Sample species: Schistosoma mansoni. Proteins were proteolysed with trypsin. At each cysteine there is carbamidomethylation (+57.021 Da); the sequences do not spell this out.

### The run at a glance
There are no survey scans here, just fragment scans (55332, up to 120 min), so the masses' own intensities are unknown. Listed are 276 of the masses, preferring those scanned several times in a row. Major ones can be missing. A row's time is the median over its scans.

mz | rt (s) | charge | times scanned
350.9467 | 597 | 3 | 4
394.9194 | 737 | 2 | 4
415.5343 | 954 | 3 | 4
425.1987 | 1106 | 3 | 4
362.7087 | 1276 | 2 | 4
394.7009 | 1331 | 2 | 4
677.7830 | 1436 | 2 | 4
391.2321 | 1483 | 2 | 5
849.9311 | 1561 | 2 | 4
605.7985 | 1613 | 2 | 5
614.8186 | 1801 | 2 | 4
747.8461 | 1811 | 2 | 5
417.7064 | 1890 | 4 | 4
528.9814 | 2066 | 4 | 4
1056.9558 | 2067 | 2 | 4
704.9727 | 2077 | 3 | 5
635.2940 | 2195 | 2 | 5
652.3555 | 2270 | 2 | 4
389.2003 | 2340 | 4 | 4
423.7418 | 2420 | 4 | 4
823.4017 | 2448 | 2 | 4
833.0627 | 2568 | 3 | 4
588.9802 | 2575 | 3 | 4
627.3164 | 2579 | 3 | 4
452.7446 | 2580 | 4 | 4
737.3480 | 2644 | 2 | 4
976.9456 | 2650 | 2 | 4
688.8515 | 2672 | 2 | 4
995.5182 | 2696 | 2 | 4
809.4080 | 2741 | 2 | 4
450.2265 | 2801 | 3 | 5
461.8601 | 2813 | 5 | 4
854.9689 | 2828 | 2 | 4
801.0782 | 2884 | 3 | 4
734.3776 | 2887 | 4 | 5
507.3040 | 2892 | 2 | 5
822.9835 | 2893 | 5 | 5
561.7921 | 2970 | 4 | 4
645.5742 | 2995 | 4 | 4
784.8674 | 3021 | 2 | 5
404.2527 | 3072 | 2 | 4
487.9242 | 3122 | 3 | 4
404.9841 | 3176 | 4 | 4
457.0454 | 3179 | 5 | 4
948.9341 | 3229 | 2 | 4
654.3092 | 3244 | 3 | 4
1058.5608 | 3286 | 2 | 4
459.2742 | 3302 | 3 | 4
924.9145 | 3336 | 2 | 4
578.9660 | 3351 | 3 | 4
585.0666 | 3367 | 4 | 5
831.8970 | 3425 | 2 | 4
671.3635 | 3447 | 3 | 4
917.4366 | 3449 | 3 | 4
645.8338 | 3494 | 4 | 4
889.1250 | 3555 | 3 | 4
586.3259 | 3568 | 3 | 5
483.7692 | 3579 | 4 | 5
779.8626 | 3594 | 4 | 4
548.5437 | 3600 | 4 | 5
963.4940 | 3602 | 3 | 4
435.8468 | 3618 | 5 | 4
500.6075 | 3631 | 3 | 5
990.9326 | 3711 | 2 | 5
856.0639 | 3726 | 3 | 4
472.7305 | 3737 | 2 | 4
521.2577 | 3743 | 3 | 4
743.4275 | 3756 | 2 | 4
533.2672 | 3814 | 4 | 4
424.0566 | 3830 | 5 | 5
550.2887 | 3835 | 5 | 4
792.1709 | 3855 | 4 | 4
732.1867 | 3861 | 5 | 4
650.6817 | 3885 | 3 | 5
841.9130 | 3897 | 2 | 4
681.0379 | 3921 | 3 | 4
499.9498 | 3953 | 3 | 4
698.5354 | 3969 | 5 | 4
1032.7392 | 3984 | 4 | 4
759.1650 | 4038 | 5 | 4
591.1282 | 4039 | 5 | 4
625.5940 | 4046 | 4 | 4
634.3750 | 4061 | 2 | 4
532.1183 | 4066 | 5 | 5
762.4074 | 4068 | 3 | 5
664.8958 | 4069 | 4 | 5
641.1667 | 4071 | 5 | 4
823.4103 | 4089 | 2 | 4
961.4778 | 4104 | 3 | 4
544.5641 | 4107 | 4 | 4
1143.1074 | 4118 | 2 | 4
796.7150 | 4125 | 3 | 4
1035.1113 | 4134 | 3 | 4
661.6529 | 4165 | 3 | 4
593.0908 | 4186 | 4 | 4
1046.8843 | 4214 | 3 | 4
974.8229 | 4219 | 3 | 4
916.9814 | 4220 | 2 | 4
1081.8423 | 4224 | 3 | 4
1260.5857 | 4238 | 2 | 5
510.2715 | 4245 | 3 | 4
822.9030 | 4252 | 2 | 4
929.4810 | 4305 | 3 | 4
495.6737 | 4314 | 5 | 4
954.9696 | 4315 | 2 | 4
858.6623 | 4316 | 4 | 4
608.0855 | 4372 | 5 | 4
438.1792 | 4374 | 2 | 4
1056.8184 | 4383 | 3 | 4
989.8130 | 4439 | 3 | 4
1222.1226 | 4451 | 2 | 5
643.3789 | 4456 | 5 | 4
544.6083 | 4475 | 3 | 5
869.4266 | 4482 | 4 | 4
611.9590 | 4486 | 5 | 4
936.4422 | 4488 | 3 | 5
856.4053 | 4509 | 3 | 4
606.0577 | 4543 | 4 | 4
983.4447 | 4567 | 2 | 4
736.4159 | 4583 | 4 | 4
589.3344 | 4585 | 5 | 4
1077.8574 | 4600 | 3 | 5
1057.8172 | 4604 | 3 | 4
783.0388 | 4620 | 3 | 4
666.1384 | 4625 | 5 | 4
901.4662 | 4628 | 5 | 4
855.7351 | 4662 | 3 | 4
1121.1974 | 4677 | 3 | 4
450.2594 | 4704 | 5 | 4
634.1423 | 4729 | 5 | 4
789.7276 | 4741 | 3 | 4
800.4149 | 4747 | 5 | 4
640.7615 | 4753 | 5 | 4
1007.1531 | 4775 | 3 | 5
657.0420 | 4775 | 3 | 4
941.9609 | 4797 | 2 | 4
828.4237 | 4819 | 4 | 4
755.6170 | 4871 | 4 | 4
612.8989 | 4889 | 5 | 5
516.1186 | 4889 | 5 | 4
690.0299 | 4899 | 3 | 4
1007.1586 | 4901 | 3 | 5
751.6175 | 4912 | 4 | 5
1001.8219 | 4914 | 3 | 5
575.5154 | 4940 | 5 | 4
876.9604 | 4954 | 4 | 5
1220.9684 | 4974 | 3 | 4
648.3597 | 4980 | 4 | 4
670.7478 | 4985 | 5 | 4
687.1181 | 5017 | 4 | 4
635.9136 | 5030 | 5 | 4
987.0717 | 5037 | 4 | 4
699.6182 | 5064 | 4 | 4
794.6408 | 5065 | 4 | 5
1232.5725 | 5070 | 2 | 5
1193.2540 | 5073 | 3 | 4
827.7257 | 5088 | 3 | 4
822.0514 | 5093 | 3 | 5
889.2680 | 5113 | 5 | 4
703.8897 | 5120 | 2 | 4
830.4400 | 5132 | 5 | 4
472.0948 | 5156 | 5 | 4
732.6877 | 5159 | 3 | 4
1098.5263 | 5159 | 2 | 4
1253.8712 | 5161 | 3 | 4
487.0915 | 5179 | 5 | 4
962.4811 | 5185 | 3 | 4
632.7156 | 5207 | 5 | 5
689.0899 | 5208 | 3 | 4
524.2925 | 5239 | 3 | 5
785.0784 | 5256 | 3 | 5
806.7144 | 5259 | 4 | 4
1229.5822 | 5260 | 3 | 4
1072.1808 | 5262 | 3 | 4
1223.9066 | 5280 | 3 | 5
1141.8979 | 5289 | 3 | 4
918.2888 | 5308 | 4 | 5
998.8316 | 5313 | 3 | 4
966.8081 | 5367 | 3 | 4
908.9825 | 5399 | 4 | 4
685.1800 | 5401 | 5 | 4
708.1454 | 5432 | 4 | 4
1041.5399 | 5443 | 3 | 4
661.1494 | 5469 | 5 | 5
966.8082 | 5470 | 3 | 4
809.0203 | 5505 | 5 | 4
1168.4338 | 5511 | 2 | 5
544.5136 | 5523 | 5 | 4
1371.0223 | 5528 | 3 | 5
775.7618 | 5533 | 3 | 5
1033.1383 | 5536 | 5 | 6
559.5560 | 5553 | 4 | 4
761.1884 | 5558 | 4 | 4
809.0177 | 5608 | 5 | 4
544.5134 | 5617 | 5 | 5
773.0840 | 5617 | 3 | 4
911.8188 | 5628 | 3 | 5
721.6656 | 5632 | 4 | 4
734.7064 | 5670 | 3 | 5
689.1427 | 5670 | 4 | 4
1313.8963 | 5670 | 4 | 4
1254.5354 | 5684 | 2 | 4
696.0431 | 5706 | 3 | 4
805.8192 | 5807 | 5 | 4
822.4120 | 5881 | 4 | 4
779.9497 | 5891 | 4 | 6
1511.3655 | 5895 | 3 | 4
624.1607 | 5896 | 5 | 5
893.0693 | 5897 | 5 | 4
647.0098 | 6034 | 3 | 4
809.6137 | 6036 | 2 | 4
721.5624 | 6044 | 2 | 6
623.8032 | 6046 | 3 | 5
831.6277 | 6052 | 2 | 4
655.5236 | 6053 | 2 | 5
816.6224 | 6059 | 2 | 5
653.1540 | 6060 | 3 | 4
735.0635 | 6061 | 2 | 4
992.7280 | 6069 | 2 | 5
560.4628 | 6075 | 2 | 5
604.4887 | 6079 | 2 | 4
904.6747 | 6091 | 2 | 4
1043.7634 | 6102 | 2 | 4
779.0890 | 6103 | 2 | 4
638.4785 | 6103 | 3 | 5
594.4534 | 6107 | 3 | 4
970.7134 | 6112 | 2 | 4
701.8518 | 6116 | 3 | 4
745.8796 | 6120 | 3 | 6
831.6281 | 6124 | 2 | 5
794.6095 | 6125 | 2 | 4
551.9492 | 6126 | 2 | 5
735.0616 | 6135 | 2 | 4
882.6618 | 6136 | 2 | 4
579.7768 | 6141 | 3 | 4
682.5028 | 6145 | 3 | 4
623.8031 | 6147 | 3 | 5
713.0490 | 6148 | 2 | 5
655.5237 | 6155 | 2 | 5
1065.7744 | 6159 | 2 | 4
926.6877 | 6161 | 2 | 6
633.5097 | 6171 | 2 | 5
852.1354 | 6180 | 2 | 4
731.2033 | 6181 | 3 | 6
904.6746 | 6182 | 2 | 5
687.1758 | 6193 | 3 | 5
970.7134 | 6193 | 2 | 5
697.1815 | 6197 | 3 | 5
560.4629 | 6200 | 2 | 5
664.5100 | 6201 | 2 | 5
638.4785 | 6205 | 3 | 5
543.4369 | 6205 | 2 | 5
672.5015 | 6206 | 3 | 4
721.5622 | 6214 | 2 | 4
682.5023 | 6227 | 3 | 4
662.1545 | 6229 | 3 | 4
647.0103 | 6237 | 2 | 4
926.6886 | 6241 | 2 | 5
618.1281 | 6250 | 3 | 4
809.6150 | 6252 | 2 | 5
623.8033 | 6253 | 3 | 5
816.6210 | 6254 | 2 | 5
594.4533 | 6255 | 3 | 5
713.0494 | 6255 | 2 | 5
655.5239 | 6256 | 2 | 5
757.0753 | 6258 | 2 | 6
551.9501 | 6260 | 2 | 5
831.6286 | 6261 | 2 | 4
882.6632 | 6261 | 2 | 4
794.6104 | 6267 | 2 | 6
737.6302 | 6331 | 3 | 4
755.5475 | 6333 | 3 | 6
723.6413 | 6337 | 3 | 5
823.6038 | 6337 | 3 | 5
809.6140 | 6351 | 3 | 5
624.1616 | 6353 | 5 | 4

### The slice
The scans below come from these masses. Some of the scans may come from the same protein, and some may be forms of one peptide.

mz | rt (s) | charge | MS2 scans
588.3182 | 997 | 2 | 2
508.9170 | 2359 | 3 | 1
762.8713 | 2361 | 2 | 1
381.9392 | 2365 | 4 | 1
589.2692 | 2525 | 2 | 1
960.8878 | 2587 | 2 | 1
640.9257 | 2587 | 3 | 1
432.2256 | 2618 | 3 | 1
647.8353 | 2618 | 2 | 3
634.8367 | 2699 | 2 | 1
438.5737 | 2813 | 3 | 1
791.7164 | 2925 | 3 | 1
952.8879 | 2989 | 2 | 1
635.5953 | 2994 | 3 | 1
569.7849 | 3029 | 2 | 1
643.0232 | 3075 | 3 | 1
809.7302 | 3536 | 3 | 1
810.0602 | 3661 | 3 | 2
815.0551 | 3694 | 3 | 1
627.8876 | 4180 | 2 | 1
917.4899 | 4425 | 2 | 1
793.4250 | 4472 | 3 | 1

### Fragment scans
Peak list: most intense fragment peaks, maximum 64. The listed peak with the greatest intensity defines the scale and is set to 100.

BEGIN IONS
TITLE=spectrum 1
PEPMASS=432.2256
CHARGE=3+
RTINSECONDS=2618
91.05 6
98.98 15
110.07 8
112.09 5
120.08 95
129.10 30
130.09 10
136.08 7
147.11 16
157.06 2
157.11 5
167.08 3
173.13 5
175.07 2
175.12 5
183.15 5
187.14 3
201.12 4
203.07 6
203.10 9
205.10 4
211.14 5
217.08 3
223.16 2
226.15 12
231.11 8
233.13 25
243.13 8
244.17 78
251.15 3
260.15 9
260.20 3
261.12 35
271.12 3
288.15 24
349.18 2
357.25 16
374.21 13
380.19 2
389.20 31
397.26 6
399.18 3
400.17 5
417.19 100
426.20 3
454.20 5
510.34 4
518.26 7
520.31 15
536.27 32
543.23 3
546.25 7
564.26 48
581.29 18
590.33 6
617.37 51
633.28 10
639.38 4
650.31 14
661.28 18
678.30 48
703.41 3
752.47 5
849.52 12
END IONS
First choice: RMEFNPYLPK [almost certain]
Protein: Calpain (P27730)
Labelled peaks: b3 417.19 | imm(F) 120.08 | y2 244.17 | y5 617.37 | b4 564.26 | b5 678.30 | PY internal 261.12 | a4 536.27 | a3 389.20 | y1-18 129.10 | PY-28 internal 233.13 | b2 288.15 | b5-17 661.28 | y1 147.11 | y3 357.25 | y4 520.31 | a5 650.31 | PYL internal 374.21 | y2-18 226.15 | y1-17 130.09 | a2 260.15 | b4-18 546.25 | imm(Y) 136.08 | LP-28 internal 183.15 | LP internal 211.14 | imm(R-17) 112.09 | b3-17 400.17 | b3-18 399.18 | b2-17 271.12 | y9^3 380.19
Looks chimeric with: LSDEPLEIHIK [z=3] - b2 201.12 | y2 260.20 | y3 397.26 | y4 510.34 | y5 639.38 | y6 752.47 | y7 849.52

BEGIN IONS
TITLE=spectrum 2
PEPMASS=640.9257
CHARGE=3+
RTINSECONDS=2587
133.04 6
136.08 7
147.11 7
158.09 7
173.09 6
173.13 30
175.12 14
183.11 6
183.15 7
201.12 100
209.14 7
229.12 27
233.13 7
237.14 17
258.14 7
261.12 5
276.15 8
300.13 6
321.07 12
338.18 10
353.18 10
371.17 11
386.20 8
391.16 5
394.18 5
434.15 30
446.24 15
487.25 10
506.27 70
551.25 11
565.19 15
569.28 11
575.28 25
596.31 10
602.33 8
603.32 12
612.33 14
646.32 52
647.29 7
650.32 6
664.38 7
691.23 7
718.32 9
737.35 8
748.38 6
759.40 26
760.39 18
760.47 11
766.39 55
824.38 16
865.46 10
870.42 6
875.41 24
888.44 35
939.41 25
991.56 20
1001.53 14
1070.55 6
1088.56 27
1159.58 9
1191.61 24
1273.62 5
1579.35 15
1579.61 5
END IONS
First choice: CCLMGCSIDSSVM[Oxidation]EQK [highly likely]
Protein: Calpain (P27730)
Labelled peaks: b3 434.15 | y8 939.41 | y8-64 875.41 | y7-64 760.39 | y7 824.38 | b4 565.19 | b2 321.07 | y4 551.25 | y4-64 487.25 | y6 737.35 | y3-18 386.20 | y1 147.11 | y2-17 258.14 | a1 133.04 | y5 650.32

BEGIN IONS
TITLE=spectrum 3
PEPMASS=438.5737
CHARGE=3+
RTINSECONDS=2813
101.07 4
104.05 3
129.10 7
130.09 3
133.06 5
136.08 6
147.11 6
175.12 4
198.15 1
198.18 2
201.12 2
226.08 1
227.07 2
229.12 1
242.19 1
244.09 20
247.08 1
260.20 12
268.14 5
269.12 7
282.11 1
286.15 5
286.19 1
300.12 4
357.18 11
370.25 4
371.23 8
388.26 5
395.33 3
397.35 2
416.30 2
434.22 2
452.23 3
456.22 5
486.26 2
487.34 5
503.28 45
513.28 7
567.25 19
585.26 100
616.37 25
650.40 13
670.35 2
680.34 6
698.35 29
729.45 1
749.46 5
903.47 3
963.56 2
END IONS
First choice: ERPSDLIDQLK [almost certain]
Protein: Calpain (P27730)
Labelled peaks: b5 585.26 | y4 503.28 | b6 698.35 | y5 616.37 | DQ internal 244.09 | b5-18 567.25 | y2 260.20 | IDQ internal 357.18 | y3-17 371.23 | b2-17 269.12 | y1-18 129.10 | y1 147.11 | b6-18 680.34 | y3 388.26 | b2 286.15 | b2-18 268.14 | RPSD internal 456.22 | y3-18 370.25 | imm(Q) 101.07 | PSD internal 300.12 | b4-18 452.23 | y1-17 130.09 | a6 670.35 | y4-17 486.26 | DL-28 internal 201.12 | y2-18 242.19 | PSD-18 internal 282.11 | y6 729.45 | DL internal 229.12

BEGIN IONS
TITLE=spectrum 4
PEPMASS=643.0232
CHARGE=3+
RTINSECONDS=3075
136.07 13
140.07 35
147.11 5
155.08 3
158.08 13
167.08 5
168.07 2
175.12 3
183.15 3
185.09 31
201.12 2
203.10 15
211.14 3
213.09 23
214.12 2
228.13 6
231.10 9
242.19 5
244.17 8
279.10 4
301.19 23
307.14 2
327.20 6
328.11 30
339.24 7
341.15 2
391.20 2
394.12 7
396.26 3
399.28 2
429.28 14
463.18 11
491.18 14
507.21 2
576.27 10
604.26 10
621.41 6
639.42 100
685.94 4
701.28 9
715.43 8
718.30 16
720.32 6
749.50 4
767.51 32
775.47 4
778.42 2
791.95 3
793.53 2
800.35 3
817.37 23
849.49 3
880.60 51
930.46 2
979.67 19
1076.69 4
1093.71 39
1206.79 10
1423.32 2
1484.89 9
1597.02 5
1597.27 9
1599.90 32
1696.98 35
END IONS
First choice: ETPDDYLNVLKPIKGPK [almost certain]
Protein: Calpain (P27730)
Labelled peaks: y6 639.42 | y8 880.60 | y10 1093.71 | y15 1696.98 | y7 767.51 | y14 1599.90 | PDD internal 328.11 | y3 301.19 | b2-18 213.09 | y9 979.67 | PDDYLN internal 718.30 | a2 203.10 | PDDY internal 491.18 | y4 429.28 | imm(Y) 136.07 | PDDYL internal 604.26 | y11 1206.79 | b2 231.10 | y13 1484.89 | y2 244.17 | LKP internal 339.24 | DDY internal 394.12 | LN internal 228.13 | LNV internal 327.20 | y1 147.11 | LK internal 242.19 | y10-17 1076.69 | DY internal 279.10 | y14-17^2 791.95 | PI-28 internal 183.15 | PI internal 211.14 | GP internal 155.08 | PIKG internal 396.26 | YLN internal 391.20 | DDYL internal 507.21 | NV internal 214.12

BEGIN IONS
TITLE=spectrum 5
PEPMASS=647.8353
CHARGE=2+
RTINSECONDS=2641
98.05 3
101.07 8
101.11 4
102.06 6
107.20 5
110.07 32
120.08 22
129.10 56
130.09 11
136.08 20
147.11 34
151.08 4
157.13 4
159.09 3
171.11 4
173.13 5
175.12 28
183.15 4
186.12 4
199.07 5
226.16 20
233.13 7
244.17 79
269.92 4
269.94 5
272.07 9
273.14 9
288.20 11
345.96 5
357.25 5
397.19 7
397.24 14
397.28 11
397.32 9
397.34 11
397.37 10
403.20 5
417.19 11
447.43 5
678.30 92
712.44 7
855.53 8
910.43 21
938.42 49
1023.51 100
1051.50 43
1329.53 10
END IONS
Same neutral mass as scan 1, in a different charge state and at about the same time. Recurring here: scan 1's b3, b5, y1, y2 and y3.
First choice: RMEFNPYLPK [almost certain]
Protein: Calpain (P27730)
Labelled peaks: a8 1023.51 | b5 678.30 | y2 244.17 | y1-18 129.10 | b7 938.42 | b8 1051.50 | y1 147.11 | imm(F) 120.08 | a7 910.43 | y2-18 226.16 | imm(Y) 136.08 | y1-17 130.09 | b3 417.19 | imm(E) 102.06 | y3 357.25 | imm(K) 101.11

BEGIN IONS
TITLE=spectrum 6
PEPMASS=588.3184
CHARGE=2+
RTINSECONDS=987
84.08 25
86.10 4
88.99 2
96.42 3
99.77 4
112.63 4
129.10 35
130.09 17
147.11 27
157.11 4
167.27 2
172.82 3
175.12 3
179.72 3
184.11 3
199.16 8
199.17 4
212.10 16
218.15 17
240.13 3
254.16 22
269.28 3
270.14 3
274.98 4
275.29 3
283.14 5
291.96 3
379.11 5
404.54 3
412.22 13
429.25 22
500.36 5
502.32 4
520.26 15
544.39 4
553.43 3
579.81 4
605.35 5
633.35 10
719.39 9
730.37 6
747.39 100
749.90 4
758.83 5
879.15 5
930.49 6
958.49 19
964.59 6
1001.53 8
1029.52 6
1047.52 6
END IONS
First choice: RPHEINPNAK [almost certain]
Protein: Calpain (P27730)
Labelled peaks: b6 747.39 | y1-18 129.10 | y1 147.11 | imm(K-17) 84.08 | y4 429.25 | b2 254.16 | b8 958.49 | y1-17 130.09 | y2 218.15 | NP internal 212.10 | b4 520.26 | y4-17 412.22 | b5 633.35 | a6 719.39 | y9-18 1001.53 | a8 930.49 | b9 1029.52 | b6-17 730.37 | PNA internal 283.14 | a5 605.35 | precursor-17^2 579.81 | imm(L/I) 86.10 | NP-28 internal 184.11

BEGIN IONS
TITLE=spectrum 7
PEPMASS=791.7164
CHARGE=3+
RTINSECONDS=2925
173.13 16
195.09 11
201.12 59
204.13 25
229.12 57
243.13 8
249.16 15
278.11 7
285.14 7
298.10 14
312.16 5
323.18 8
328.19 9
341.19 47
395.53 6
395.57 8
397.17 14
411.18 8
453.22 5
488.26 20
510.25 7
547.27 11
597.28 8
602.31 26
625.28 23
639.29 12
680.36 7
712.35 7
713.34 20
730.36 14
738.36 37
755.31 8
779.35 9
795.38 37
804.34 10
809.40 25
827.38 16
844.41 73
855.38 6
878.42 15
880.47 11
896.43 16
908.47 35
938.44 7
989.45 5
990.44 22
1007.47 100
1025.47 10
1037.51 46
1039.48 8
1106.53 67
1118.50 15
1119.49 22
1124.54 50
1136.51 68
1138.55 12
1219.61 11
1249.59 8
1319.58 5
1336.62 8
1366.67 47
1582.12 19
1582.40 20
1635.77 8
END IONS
First choice: VEVCHLGLESLEYNQNFHGK [almost certain]
Protein: Calpain (P27730)
Labelled peaks: y8 1007.47 | y7 844.41 | y9 1136.51 | b10-18 1106.53 | a2 201.12 | b2 229.12 | b10 1124.54 | y3 341.19 | b12 1366.67 | b9 1037.51 | b6 738.36 | b7 795.38 | b8 908.47 | y5 602.31 | y2 204.13 | b5 625.28 | y8-17 990.44 | y9-17 1119.49 | y4 488.26 | y6-17 713.34 | y7-17 827.38 | y9-18 1118.50 | VCH internal 397.17 | y6 730.36 | CH internal 298.10 | HG internal 195.09 | b11-18 1219.61 | a8 880.47 | b3 328.19 | CHL internal 411.18 | y11 1336.62 | LE internal 243.13 | y14 1635.77 | y3-18 323.18 | a5 597.28 | y10 1249.59 | FH internal 285.14 | YN internal 278.11 | b9-18^2 510.25

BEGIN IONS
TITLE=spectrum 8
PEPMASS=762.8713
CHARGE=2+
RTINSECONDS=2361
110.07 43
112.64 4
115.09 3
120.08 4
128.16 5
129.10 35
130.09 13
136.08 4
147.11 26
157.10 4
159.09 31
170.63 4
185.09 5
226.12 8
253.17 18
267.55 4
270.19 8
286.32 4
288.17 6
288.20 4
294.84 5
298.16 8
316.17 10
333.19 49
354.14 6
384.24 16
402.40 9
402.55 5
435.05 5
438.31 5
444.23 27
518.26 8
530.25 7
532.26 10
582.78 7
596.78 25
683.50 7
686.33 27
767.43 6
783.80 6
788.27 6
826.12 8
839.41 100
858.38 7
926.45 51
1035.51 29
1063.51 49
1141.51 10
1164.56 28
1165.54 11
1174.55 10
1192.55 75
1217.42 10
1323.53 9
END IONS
First choice: LRNPWGDSHEWK [almost certain]
Protein: Calpain (P27730)
Labelled peaks: b7 839.41 | b10 1192.55 | b8 926.45 | b9 1063.51 | y2 333.19 | imm(H) 110.07 | y1-18 129.10 | imm(W) 159.09 | a9 1035.51 | a10 1164.56 | y3-18 444.23 | y5 686.33 | y1 147.11 | b10^2 596.78 | b2-17 253.17 | b3 384.24 | y1-17 130.09 | y9 1141.51 | b10-18 1174.55 | b9^2 532.26 | y2-17 316.17 | b2 270.19 | y7 858.38 | SHE internal 354.14

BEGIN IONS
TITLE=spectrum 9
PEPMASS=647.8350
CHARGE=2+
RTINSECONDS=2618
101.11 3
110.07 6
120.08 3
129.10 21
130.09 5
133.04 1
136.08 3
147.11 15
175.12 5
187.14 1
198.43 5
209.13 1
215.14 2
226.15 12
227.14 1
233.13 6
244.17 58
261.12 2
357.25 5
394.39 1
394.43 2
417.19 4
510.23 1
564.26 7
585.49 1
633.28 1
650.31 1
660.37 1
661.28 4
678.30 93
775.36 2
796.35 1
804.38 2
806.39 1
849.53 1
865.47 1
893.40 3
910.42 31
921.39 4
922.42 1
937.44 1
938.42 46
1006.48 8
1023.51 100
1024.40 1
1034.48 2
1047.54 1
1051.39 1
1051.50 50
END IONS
The same neutral mass as scan 1, at another charge and at about the same time. Shared peaks include scan 1's b3, b4, b5, y1, y2 and y3.
First choice: RMEFNPYLPK [almost certain]
Protein: Calpain (P27730)
Labelled peaks: a8 1023.51 | b5 678.30 | y2 244.17 | b8 1051.50 | b7 938.42 | a7 910.42 | y1-18 129.10 | y1 147.11 | y2-18 226.15 | b4 564.26 | PY-28 internal 233.13 | y1-17 130.09 | y3 357.25 | b7-17 921.39 | b5-17 661.28 | b3 417.19 | imm(K) 101.11 | imm(F) 120.08 | imm(Y) 136.08 | b8-17 1034.48 | b6 775.36 | PY internal 261.12 | a5 650.31 | y2-17 227.14

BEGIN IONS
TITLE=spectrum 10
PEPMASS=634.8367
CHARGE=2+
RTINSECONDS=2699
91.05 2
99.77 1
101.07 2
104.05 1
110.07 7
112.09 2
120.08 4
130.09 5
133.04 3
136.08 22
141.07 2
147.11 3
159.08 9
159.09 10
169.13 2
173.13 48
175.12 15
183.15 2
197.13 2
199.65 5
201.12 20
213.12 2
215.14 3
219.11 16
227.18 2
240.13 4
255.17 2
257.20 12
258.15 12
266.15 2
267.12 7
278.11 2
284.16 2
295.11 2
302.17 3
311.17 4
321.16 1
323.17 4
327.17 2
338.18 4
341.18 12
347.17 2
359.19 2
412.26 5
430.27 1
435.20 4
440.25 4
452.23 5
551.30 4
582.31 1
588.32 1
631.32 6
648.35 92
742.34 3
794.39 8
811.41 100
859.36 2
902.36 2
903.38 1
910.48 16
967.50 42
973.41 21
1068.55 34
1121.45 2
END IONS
First choice: SLTGVYPVNYR [almost certain]
Protein: Calpain (P27730)
Labelled peaks: y6 811.41 | y5 648.35 | a2 173.13 | y8 967.50 | y9 1068.55 | imm(Y) 136.08 | b2 201.12 | y7 910.48 | y1 175.12 | b4-18 341.18 | TGV internal 258.15 | TG internal 159.08 | y6-17 794.39 | y5-17 631.32 | y3 452.23 | PVN internal 311.17 | y4 551.30 | b5-18 440.25 | y2 338.18 | TGV-18 internal 240.13 | y3-17 435.20 | LT internal 215.14 | b3 302.17 | TG-18 internal 141.07 | PV-28 internal 169.13 | b4 359.19 | PV internal 197.13 | b3-18 284.16 | imm(R-17) 112.09 | NY internal 278.11 | y2-17 321.16

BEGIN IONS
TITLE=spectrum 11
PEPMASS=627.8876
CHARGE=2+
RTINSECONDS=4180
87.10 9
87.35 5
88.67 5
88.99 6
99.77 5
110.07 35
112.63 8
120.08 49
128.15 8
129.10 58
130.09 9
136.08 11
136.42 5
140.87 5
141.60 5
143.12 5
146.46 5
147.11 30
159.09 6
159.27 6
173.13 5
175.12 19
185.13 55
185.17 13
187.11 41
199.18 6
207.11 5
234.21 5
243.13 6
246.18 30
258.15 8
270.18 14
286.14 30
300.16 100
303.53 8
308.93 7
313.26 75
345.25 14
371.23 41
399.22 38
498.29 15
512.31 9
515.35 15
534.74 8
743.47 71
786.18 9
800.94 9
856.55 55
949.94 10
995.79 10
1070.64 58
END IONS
First choice: LADVLDLGLVVK [almost certain]
Protein: long-chain-fatty-acid--CoA ligase (A0A3Q0KV18)
Labelled peaks: b3 300.16 | y7 743.47 | y1-18 129.10 | y10 1070.64 | b2 185.13 | y8 856.55 | a4 371.23 | b4 399.22 | y1 147.11 | y2 246.18 | ADV internal 286.14 | y5 515.35 | GLV internal 270.18 | y3 345.25 | b5 512.31 | y1-17 130.09

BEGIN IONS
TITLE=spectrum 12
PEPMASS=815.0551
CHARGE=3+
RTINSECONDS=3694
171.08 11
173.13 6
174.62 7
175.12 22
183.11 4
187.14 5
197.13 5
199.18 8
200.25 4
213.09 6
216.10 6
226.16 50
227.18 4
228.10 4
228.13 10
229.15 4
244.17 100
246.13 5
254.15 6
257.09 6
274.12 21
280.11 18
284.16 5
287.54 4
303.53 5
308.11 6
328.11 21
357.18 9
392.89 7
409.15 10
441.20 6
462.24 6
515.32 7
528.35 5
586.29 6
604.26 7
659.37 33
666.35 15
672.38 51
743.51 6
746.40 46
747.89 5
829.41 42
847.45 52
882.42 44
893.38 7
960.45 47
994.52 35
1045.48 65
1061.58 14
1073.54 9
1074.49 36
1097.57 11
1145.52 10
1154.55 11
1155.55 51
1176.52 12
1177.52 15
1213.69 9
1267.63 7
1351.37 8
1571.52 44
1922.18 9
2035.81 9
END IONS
First choice: TDPKPDDLYMICFTSGSTGLPK [highly likely]
Protein: long-chain-fatty-acid--CoA ligase (A0A3Q0KV18)
Labelled peaks: y2 244.17 | b9 1045.48 | y9 847.45 | y2-18 226.16 | y8 746.40 | b8 882.42 | y15-17^2 829.41 | y10 994.52 | y7 659.37 | PDD internal 328.11 | IC internal 274.12 | CF-28 internal 280.11 | PKPDDL internal 666.35 | b10 13C 1177.52 | b10 1176.52 | y11 1154.55 | CFT internal 409.15 | y12 1267.63 | y5 515.32 | DP internal 213.09 | PDDL internal 441.20 | CF internal 308.11 | IC-28 internal 246.13

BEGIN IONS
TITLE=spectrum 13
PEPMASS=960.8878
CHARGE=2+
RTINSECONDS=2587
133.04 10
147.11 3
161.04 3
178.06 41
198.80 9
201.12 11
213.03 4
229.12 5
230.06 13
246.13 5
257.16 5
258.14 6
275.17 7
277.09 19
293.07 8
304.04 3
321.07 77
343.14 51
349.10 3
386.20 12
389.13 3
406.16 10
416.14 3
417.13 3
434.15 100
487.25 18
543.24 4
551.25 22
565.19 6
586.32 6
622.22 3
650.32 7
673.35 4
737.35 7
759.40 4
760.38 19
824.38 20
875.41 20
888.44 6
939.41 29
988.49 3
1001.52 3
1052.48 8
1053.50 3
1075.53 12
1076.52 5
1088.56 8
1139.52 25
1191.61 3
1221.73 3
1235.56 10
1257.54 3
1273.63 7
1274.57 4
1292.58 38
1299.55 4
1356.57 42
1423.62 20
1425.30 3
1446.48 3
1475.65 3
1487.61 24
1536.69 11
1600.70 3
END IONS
Same neutral mass as scan 2, in a different charge state and at about the same time. Recurring here: that scan's b3, b4, y1, y4, y5, y6, y7 and y8.
First choice: CCLMGCSIDSSVM[Oxidation]EQK [almost certain]
Protein: Calpain (P27730)
Labelled peaks: b3 434.15 | b2 321.07 | y12 1356.57 | y12-64 1292.58 | y8 939.41 | y10 1139.52 | y13 1487.61 | y4 551.25 | y8-64 875.41 | y7 824.38 | y13-64 1423.62 | y7-64 760.38 | M[Oxidation]E internal 277.09 | y4-64 487.25 | y3-18 386.20 | SI internal 201.12 | a1 133.04 | a3 406.16 | y11-64 1235.56 | a2 293.07 | y9 1052.48 | y2 275.17 | y5 650.32 | y6 737.35 | y2-17 258.14 | y5-64 586.32 | b4 565.19 | ID internal 229.12 | y2-18 257.16 | y11 1299.55 | y6-64 673.35 | b3-18 416.14 | MGC internal 349.10 | y9-64 988.49 | y14 1600.70 | y1 147.11 | b5 622.22

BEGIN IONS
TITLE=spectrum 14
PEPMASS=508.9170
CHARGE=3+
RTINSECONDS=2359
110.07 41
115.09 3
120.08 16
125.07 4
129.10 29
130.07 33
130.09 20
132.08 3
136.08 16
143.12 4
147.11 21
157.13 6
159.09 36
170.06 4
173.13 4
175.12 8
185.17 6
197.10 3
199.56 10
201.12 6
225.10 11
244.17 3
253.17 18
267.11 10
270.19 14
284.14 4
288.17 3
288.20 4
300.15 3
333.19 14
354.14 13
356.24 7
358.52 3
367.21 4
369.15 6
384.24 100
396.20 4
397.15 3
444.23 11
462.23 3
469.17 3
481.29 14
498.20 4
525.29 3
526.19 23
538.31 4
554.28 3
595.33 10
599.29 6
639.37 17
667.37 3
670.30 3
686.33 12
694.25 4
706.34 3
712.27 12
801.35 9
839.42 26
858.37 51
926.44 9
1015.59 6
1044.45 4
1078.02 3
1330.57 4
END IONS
Same neutral mass as scan 8, at another charge and at about the same time. The peaks in common include scan 8's b2, b3, b7, b8, y1, y2, y5 and y7.
First choice: LRNPWGDSHEWK [almost certain]
Protein: Calpain (P27730)
Labelled peaks: b3 384.24 | y7 858.37 | imm(H) 110.07 | imm(W) 159.09 | y1-18 129.10 | b7 839.42 | y1 147.11 | y1-17 130.09 | b2-17 253.17 | a5 639.37 | b2 270.19 | b4 481.29 | y2 333.19 | SHE internal 354.14 | y5 686.33 | y3-18 444.23 | SH internal 225.10 | HE internal 267.11 | y6 801.35 | b8 926.44 | a3 356.24 | y4 599.29 | y8 1044.45 | PW internal 284.14 | b3-17 367.21 | DSHE internal 469.17 | GDSH internal 397.15 | y3 462.23 | SH-28 internal 197.10 | RNPW internal 554.28 | b5 667.37 | y4^2 300.15

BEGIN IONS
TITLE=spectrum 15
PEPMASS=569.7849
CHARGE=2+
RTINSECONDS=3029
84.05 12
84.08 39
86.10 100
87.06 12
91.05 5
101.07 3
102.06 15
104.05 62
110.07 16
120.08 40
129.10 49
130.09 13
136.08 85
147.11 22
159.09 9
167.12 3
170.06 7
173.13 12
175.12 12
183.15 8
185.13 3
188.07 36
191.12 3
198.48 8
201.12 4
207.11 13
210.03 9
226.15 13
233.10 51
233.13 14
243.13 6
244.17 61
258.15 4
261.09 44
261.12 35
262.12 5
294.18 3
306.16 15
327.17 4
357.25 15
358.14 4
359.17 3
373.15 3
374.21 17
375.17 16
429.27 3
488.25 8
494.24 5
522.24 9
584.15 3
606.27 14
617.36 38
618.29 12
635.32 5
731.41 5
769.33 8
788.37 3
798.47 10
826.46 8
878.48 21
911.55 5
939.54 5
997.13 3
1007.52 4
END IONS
Against scan 1, this peptide measures about 156.10 Da lighter. Shared peaks include that scan's y1, y2, y3 and y5. Moved by the same mass: scan 1's b3 to 261.09 (b2 here).
First choice: MEFNPYLPK [almost certain]
Protein: Calpain (P27730)
Labelled peaks: imm(L/I) 86.10 | imm(Y) 136.08 | imm(M) 104.05 | y2 244.17 | a2 233.10 | y1-18 129.10 | b2 261.09 | imm(F) 120.08 | imm(K-17) 84.08 | y5 617.36 | PY internal 261.12 | y1 147.11 | y7 878.48 | PYL internal 374.21 | NPY internal 375.17 | y3 357.25 | imm(E) 102.06 | PY-28 internal 233.13 | y2-18 226.15 | y1-17 130.09 | imm(E-18) 84.05 | imm(N) 87.06 | FNPY internal 522.24 | NPYL internal 488.25 | FN internal 262.12 | y6 731.41 | y8 1007.52 | FNP internal 359.17

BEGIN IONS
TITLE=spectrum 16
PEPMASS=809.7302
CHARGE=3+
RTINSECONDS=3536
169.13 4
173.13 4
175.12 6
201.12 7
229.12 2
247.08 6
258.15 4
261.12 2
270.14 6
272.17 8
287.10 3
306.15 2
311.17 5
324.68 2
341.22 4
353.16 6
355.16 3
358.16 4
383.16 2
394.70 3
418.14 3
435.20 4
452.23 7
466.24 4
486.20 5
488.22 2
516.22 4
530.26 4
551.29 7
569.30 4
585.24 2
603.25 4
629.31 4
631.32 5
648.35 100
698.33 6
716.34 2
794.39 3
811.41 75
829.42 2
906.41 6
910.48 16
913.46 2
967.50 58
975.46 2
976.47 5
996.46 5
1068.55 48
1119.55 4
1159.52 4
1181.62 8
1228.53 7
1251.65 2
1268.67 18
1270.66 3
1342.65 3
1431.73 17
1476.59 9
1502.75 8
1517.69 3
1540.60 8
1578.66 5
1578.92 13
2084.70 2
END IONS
Compared with scan 10, the neutral mass is about 1158.51 Da heavier. The peaks in common include scan 10's y1, y3, y4, y5, y6, y7, y8 and y9. Moved by the same mass: that scan's b4 to 1517.69 (b15 here).
First choice: MDNGLIGSHAYSLTGVYPVNYR [almost certain]
Protein: Calpain (P27730)
Labelled peaks: y5 648.35 | y6 811.41 | y8 967.50 | y9 1068.55 | y11 1268.67 | y12 1431.73 | y7 910.48 | y10 1181.62 | y13 1502.75 | y4 551.29 | SL internal 201.12 | y3 452.23 | b12-18 1228.53 | b2 247.08 | GSHA internal 353.16 | y1 175.12 | y5-17 631.32 | PVN internal 311.17 | b10 996.46 | b11 1159.52 | SL-28 internal 173.13 | GLIG internal 341.22 | y3-17 435.20 | IGS internal 258.15 | y6-17 794.39 | b4 418.14 | b15 1517.69 | DNG internal 287.10 | y5^2 324.68 | YP internal 261.12 | y11-17 1251.65

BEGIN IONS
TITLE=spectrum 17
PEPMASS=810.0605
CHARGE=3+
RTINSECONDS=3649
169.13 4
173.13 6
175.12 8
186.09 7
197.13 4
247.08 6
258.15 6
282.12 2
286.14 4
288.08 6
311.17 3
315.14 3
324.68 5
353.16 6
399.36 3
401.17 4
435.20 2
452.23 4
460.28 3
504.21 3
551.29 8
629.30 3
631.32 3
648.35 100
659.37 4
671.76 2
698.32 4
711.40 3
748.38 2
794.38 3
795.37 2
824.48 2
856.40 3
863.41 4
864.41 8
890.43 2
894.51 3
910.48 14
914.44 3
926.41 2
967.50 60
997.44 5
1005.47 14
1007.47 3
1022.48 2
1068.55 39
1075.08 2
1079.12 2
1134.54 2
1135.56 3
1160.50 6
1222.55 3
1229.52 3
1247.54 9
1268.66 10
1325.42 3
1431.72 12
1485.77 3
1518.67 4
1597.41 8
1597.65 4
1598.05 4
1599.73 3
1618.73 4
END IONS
Against scan 16, this peptide measures about 0.99 Da heavier. Shared peaks include scan 16's y4, y5, y5^2, y7, y8, y9, y11 and y12. Shifted by that mass: that scan's b10 to 997.44, b11 to 1160.50.
First choice: MDN[Deamidated]GLIGSHAYSLTGVYPVNYR [more likely than not]
Protein: Calpain (P27730), if the peptide is right
Labelled peaks: y5 648.35 | y8 967.50 | y9 1068.55 | y7 910.48 | y12 1431.72 | y11 1268.66 | b12 1247.54 | y1 175.12 | y4 551.29 | b2 247.08 | b11 1160.50 | IGS internal 258.15 | GSHA internal 353.16 | DN[Deamidated]G internal 288.08 | y5^2 324.68 | b10 997.44 | PV-28 internal 169.13 | N[Deamidated]GL internal 286.14 | y3 452.23 | DN[Deamidated]GL internal 401.17 | PV internal 197.13 | b12-18 1229.52 | b16-18 1599.73 | PVN internal 311.17 | y5-17 631.32 | y6-17 794.38 | b9 926.41 | GSH internal 282.12 | y3-17 435.20

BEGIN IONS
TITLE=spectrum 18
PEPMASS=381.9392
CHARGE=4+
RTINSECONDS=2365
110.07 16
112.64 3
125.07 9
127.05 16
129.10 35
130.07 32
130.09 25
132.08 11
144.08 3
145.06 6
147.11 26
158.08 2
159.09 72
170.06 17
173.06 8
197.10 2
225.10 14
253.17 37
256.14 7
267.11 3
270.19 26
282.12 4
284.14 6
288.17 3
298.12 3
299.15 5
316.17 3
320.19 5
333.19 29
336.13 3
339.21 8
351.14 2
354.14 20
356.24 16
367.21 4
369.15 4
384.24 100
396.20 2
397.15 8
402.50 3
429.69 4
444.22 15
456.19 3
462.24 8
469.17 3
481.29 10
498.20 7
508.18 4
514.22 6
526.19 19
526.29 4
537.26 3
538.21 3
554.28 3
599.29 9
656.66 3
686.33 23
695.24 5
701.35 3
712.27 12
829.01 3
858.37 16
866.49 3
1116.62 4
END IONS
Same neutral mass as scan 8, in a different charge state and at about the same time. The peaks in common include that scan's b2, b3, y1, y2, y5 and y7.
First choice: LRNPWGDSHEWK [almost certain]
Protein: Calpain (P27730)
Labelled peaks: b3 384.24 | imm(W) 159.09 | b2-17 253.17 | y1-18 129.10 | y2 333.19 | b2 270.19 | y1 147.11 | y1-17 130.09 | y5 686.33 | SHE internal 354.14 | a3 356.24 | imm(H) 110.07 | y7 858.37 | y3-18 444.22 | SH internal 225.10 | b4 481.29 | y4 599.29 | GDSH internal 397.15 | y3 462.24 | GD internal 173.06 | PW-28 internal 256.14 | PW internal 284.14 | GD-28 internal 145.06 | y8-17^2 514.22 | b3-17 367.21 | y7^2 429.69 | y2-17 316.17 | HE internal 267.11 | DSHE internal 469.17 | PWGD internal 456.19 | RNPW internal 554.28 | SHE-18 internal 336.13 | SH-28 internal 197.10

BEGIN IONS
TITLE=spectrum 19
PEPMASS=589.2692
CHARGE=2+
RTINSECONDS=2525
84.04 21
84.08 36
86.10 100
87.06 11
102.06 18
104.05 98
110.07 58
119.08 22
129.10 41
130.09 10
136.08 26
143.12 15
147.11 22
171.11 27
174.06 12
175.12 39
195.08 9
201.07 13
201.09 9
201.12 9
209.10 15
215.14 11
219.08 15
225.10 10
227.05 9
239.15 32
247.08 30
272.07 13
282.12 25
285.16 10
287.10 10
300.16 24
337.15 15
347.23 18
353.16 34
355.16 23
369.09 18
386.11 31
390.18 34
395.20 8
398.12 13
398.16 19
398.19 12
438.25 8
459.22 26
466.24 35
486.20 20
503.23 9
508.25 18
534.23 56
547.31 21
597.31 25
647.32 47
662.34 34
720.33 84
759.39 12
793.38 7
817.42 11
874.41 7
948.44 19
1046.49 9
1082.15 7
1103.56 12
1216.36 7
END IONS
First choice: MDNGLIGSHAY [almost certain]
Protein: Calpain (P27730)
Labelled peaks: imm(L/I) 86.10 | imm(M) 104.05 | imm(H) 110.07 | y5 534.23 | y6 647.32 | y3 390.18 | GSHA internal 353.16 | b2 247.08 | imm(Y) 136.08 | GSH internal 282.12 | a2 219.08 | y8 817.42 | imm(N) 87.06 | DNG internal 287.10 | NGL internal 285.16 | y10 1046.49 | IGSH internal 395.20

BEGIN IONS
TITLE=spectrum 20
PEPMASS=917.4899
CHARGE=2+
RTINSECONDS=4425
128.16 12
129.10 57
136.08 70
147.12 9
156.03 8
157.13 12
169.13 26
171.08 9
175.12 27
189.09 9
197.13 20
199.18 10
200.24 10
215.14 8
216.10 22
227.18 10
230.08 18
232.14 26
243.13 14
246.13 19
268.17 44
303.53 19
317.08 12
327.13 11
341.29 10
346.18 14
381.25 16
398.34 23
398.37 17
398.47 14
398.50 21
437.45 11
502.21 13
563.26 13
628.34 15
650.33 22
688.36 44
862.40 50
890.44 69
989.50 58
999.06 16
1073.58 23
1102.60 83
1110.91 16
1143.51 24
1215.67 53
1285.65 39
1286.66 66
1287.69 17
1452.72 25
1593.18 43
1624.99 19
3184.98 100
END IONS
First choice: STYPVAIIVPNFDELR [highly likely]
Protein: long-chain-fatty-acid--CoA ligase (A0A3Q0KV18)
Labelled peaks: y9 1102.60 | imm(Y) 136.08 | y7 890.44 | y8 989.50 | y10 1215.67 | PVA internal 268.17 | y1 175.12 | PVAI internal 381.25 | b2-18 171.08 | b2 189.09

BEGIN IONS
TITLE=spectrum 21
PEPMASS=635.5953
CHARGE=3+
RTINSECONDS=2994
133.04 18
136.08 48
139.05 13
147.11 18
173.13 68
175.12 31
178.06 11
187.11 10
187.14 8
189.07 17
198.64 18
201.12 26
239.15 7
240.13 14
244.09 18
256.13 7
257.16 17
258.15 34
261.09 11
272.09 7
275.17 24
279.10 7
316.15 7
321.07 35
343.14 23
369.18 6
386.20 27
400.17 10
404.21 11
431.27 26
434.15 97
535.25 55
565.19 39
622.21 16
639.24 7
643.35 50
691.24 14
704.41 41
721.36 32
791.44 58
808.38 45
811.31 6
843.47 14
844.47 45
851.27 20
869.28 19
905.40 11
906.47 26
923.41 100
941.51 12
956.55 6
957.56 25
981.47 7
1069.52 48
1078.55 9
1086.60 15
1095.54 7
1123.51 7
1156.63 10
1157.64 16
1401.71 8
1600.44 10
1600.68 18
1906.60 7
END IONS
Compared with scan 2, the neutral mass is about 15.99 Da lighter. Recurring here: scan 2's b2, b3, b4 and y1. Moved by the same mass: scan 2's y4 to 535.25, y6 to 721.36, y7 to 808.38, y8 to 923.41.
First choice: CCLMGCSIDSSVMEQK [almost certain]
Protein: Calpain (P27730)
Labelled peaks: y8 923.41 | b3 434.15 | SI-28 internal 173.13 | y4 535.25 | y7 808.38 | b4 565.19 | b2 321.07 | y2-17 258.15 | y6 721.36 | y3-18 386.20 | SI internal 201.12 | y2 275.17 | b7-18 851.27 | b7 869.28 | a1 133.04 | y1 147.11 | y2-18 257.16 | MG internal 189.07 | b5 622.21 | y8-18 905.40 | ME internal 261.09 | y3 404.21 | SV internal 187.11 | SID internal 316.15

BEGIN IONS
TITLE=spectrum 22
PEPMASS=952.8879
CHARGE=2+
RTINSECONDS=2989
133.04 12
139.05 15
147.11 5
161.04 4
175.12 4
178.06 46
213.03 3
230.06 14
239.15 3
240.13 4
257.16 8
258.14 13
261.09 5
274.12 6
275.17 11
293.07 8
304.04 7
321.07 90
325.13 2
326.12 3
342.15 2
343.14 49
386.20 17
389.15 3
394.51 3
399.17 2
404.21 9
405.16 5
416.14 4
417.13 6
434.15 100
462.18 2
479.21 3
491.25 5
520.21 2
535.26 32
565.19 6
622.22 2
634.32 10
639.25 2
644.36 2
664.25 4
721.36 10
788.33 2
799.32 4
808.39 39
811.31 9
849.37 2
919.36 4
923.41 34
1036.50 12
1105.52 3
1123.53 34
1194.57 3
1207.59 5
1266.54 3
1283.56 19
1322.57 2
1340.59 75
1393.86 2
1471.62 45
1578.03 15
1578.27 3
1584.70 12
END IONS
The same neutral mass as scan 21, at another charge and at about the same time. Recurring here: that scan's b5, y1, y2, y3, y4, y6, y7 and y8.
First choice: CCLMGCSIDSSVMEQK [almost certain]
Protein: Calpain (P27730)
Labelled peaks: b3 434.15 | b2 321.07 | y12 1340.59 | y13 1471.62 | y7 808.39 | y10 1123.53 | y8 923.41 | y4 535.26 | y11 1283.56 | y3-18 386.20 | y2-17 258.14 | y9 1036.50 | a1 133.04 | y14 1584.70 | y2 275.17 | y5 634.32 | y6 721.36 | y3 404.21 | y2-18 257.16 | a2 293.07 | b4 565.19 | CL internal 274.12 | CLM internal 405.16 | y1 147.11 | ME internal 261.09 | b3-18 416.14 | MEQ internal 389.15 | y10-18 1105.52 | y11-17 1266.54 | CLMG internal 462.18 | b5 622.22 | y12-18 1322.57

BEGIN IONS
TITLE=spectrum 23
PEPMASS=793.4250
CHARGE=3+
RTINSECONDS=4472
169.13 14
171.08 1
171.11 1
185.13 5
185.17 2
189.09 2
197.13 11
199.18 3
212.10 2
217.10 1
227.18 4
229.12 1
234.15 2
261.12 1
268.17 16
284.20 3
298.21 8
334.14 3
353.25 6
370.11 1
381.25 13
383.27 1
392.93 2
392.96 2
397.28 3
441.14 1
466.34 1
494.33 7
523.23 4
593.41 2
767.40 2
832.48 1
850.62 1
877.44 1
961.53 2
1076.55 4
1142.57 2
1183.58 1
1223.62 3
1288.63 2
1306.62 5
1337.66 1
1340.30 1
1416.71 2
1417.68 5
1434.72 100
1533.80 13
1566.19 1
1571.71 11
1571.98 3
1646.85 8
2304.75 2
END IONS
Relative to scan 20, this peptide measures about 544.29 Da heavier. The peaks in common include scan 20's b2. Shifted by that mass: that scan's y7 to 1434.72 (y12 here), y8 to 1533.80 (y13 here), y9 to 1646.85 (y14 here).
First choice: STYPVAIIVPNFDELRESLSK [almost certain]
Protein: long-chain-fatty-acid--CoA ligase (A0A3Q0KV18)
Labelled peaks: y12 1434.72 | PVA internal 268.17 | PV-28 internal 169.13 | PVAI internal 381.25 | y13 1533.80 | PV internal 197.13 | y14 1646.85 | AII internal 298.21 | PVAII internal 494.33 | AI internal 185.13 | y12-17 1417.68 | y9 1076.55 | II internal 227.18 | y10 1223.62 | b3-18 334.14 | II-28 internal 199.18 | VAI internal 284.20 | VAII internal 397.28 | y13^2 767.40 | y8 961.53 | y12-18 1416.71 | b2 189.09 | PN internal 212.10 | y2 234.15 | y11 1337.66 | VA internal 171.11 | y7 832.48 | b2-18 171.08 | YP internal 261.12

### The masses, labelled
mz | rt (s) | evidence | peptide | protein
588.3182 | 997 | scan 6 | RPHEINPNAK | Calpain (P27730)
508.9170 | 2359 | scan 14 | LRNPWGDSHEWK | Calpain (P27730)
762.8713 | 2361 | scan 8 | LRNPWGDSHEWK | Calpain (P27730)
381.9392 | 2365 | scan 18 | LRNPWGDSHEWK | Calpain (P27730)
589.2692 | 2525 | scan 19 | MDNGLIGSHAY | Calpain (P27730)
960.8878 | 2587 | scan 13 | CCLMGCSIDSSVM[Oxidation]EQK | Calpain (P27730)
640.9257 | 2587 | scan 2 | CCLMGCSIDSSVM[Oxidation]EQK | Calpain (P27730)
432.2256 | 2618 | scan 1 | RMEFNPYLPK | Calpain (P27730)
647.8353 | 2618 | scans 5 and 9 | RMEFNPYLPK | Calpain (P27730)
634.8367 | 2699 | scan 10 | SLTGVYPVNYR | Calpain (P27730)
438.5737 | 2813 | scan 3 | ERPSDLIDQLK | Calpain (P27730)
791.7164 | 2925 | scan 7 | VEVCHLGLESLEYNQNFHGK | Calpain (P27730)
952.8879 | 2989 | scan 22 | CCLMGCSIDSSVMEQK | Calpain (P27730)
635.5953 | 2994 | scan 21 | CCLMGCSIDSSVMEQK | Calpain (P27730)
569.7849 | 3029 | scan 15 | MEFNPYLPK | Calpain (P27730)
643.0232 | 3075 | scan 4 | ETPDDYLNVLKPIKGPK | Calpain (P27730)
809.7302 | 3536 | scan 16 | MDNGLIGSHAYSLTGVYPVNYR | Calpain (P27730)
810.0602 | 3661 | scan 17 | MDN[Deamidated]GLIGSHAYSLTGVYPVNYR (uncertain) | Calpain (P27730), if the peptide is right
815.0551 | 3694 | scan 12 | TDPKPDDLYMICFTSGSTGLPK | long-chain-fatty-acid--CoA ligase (A0A3Q0KV18)
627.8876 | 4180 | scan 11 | LADVLDLGLVVK | long-chain-fatty-acid--CoA ligase (A0A3Q0KV18)
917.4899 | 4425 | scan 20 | STYPVAIIVPNFDELR | long-chain-fatty-acid--CoA ligase (A0A3Q0KV18)
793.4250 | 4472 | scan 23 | STYPVAIIVPNFDELRESLSK | long-chain-fatty-acid--CoA ligase (A0A3Q0KV18)

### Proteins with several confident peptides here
- Scans 1, 2, 3, 4, 5, 6, 7, 8, 9, 10, 13, 14, 15, 16, 18, 19, 21 and 22: 11 peptides of Calpain (P27730). These scans cover residues 39-65, 126-135, 273-283, 289-326, 335-346 and 391-410 of its 758 residues. Scan 17 may belong here too.
- Scans 11, 12, 20 and 23: 4 peptides of long-chain-fatty-acid--CoA ligase (A0A3Q0KV18). These scans cover residues 234-255, 462-473 and 566-586 of its 678 residues.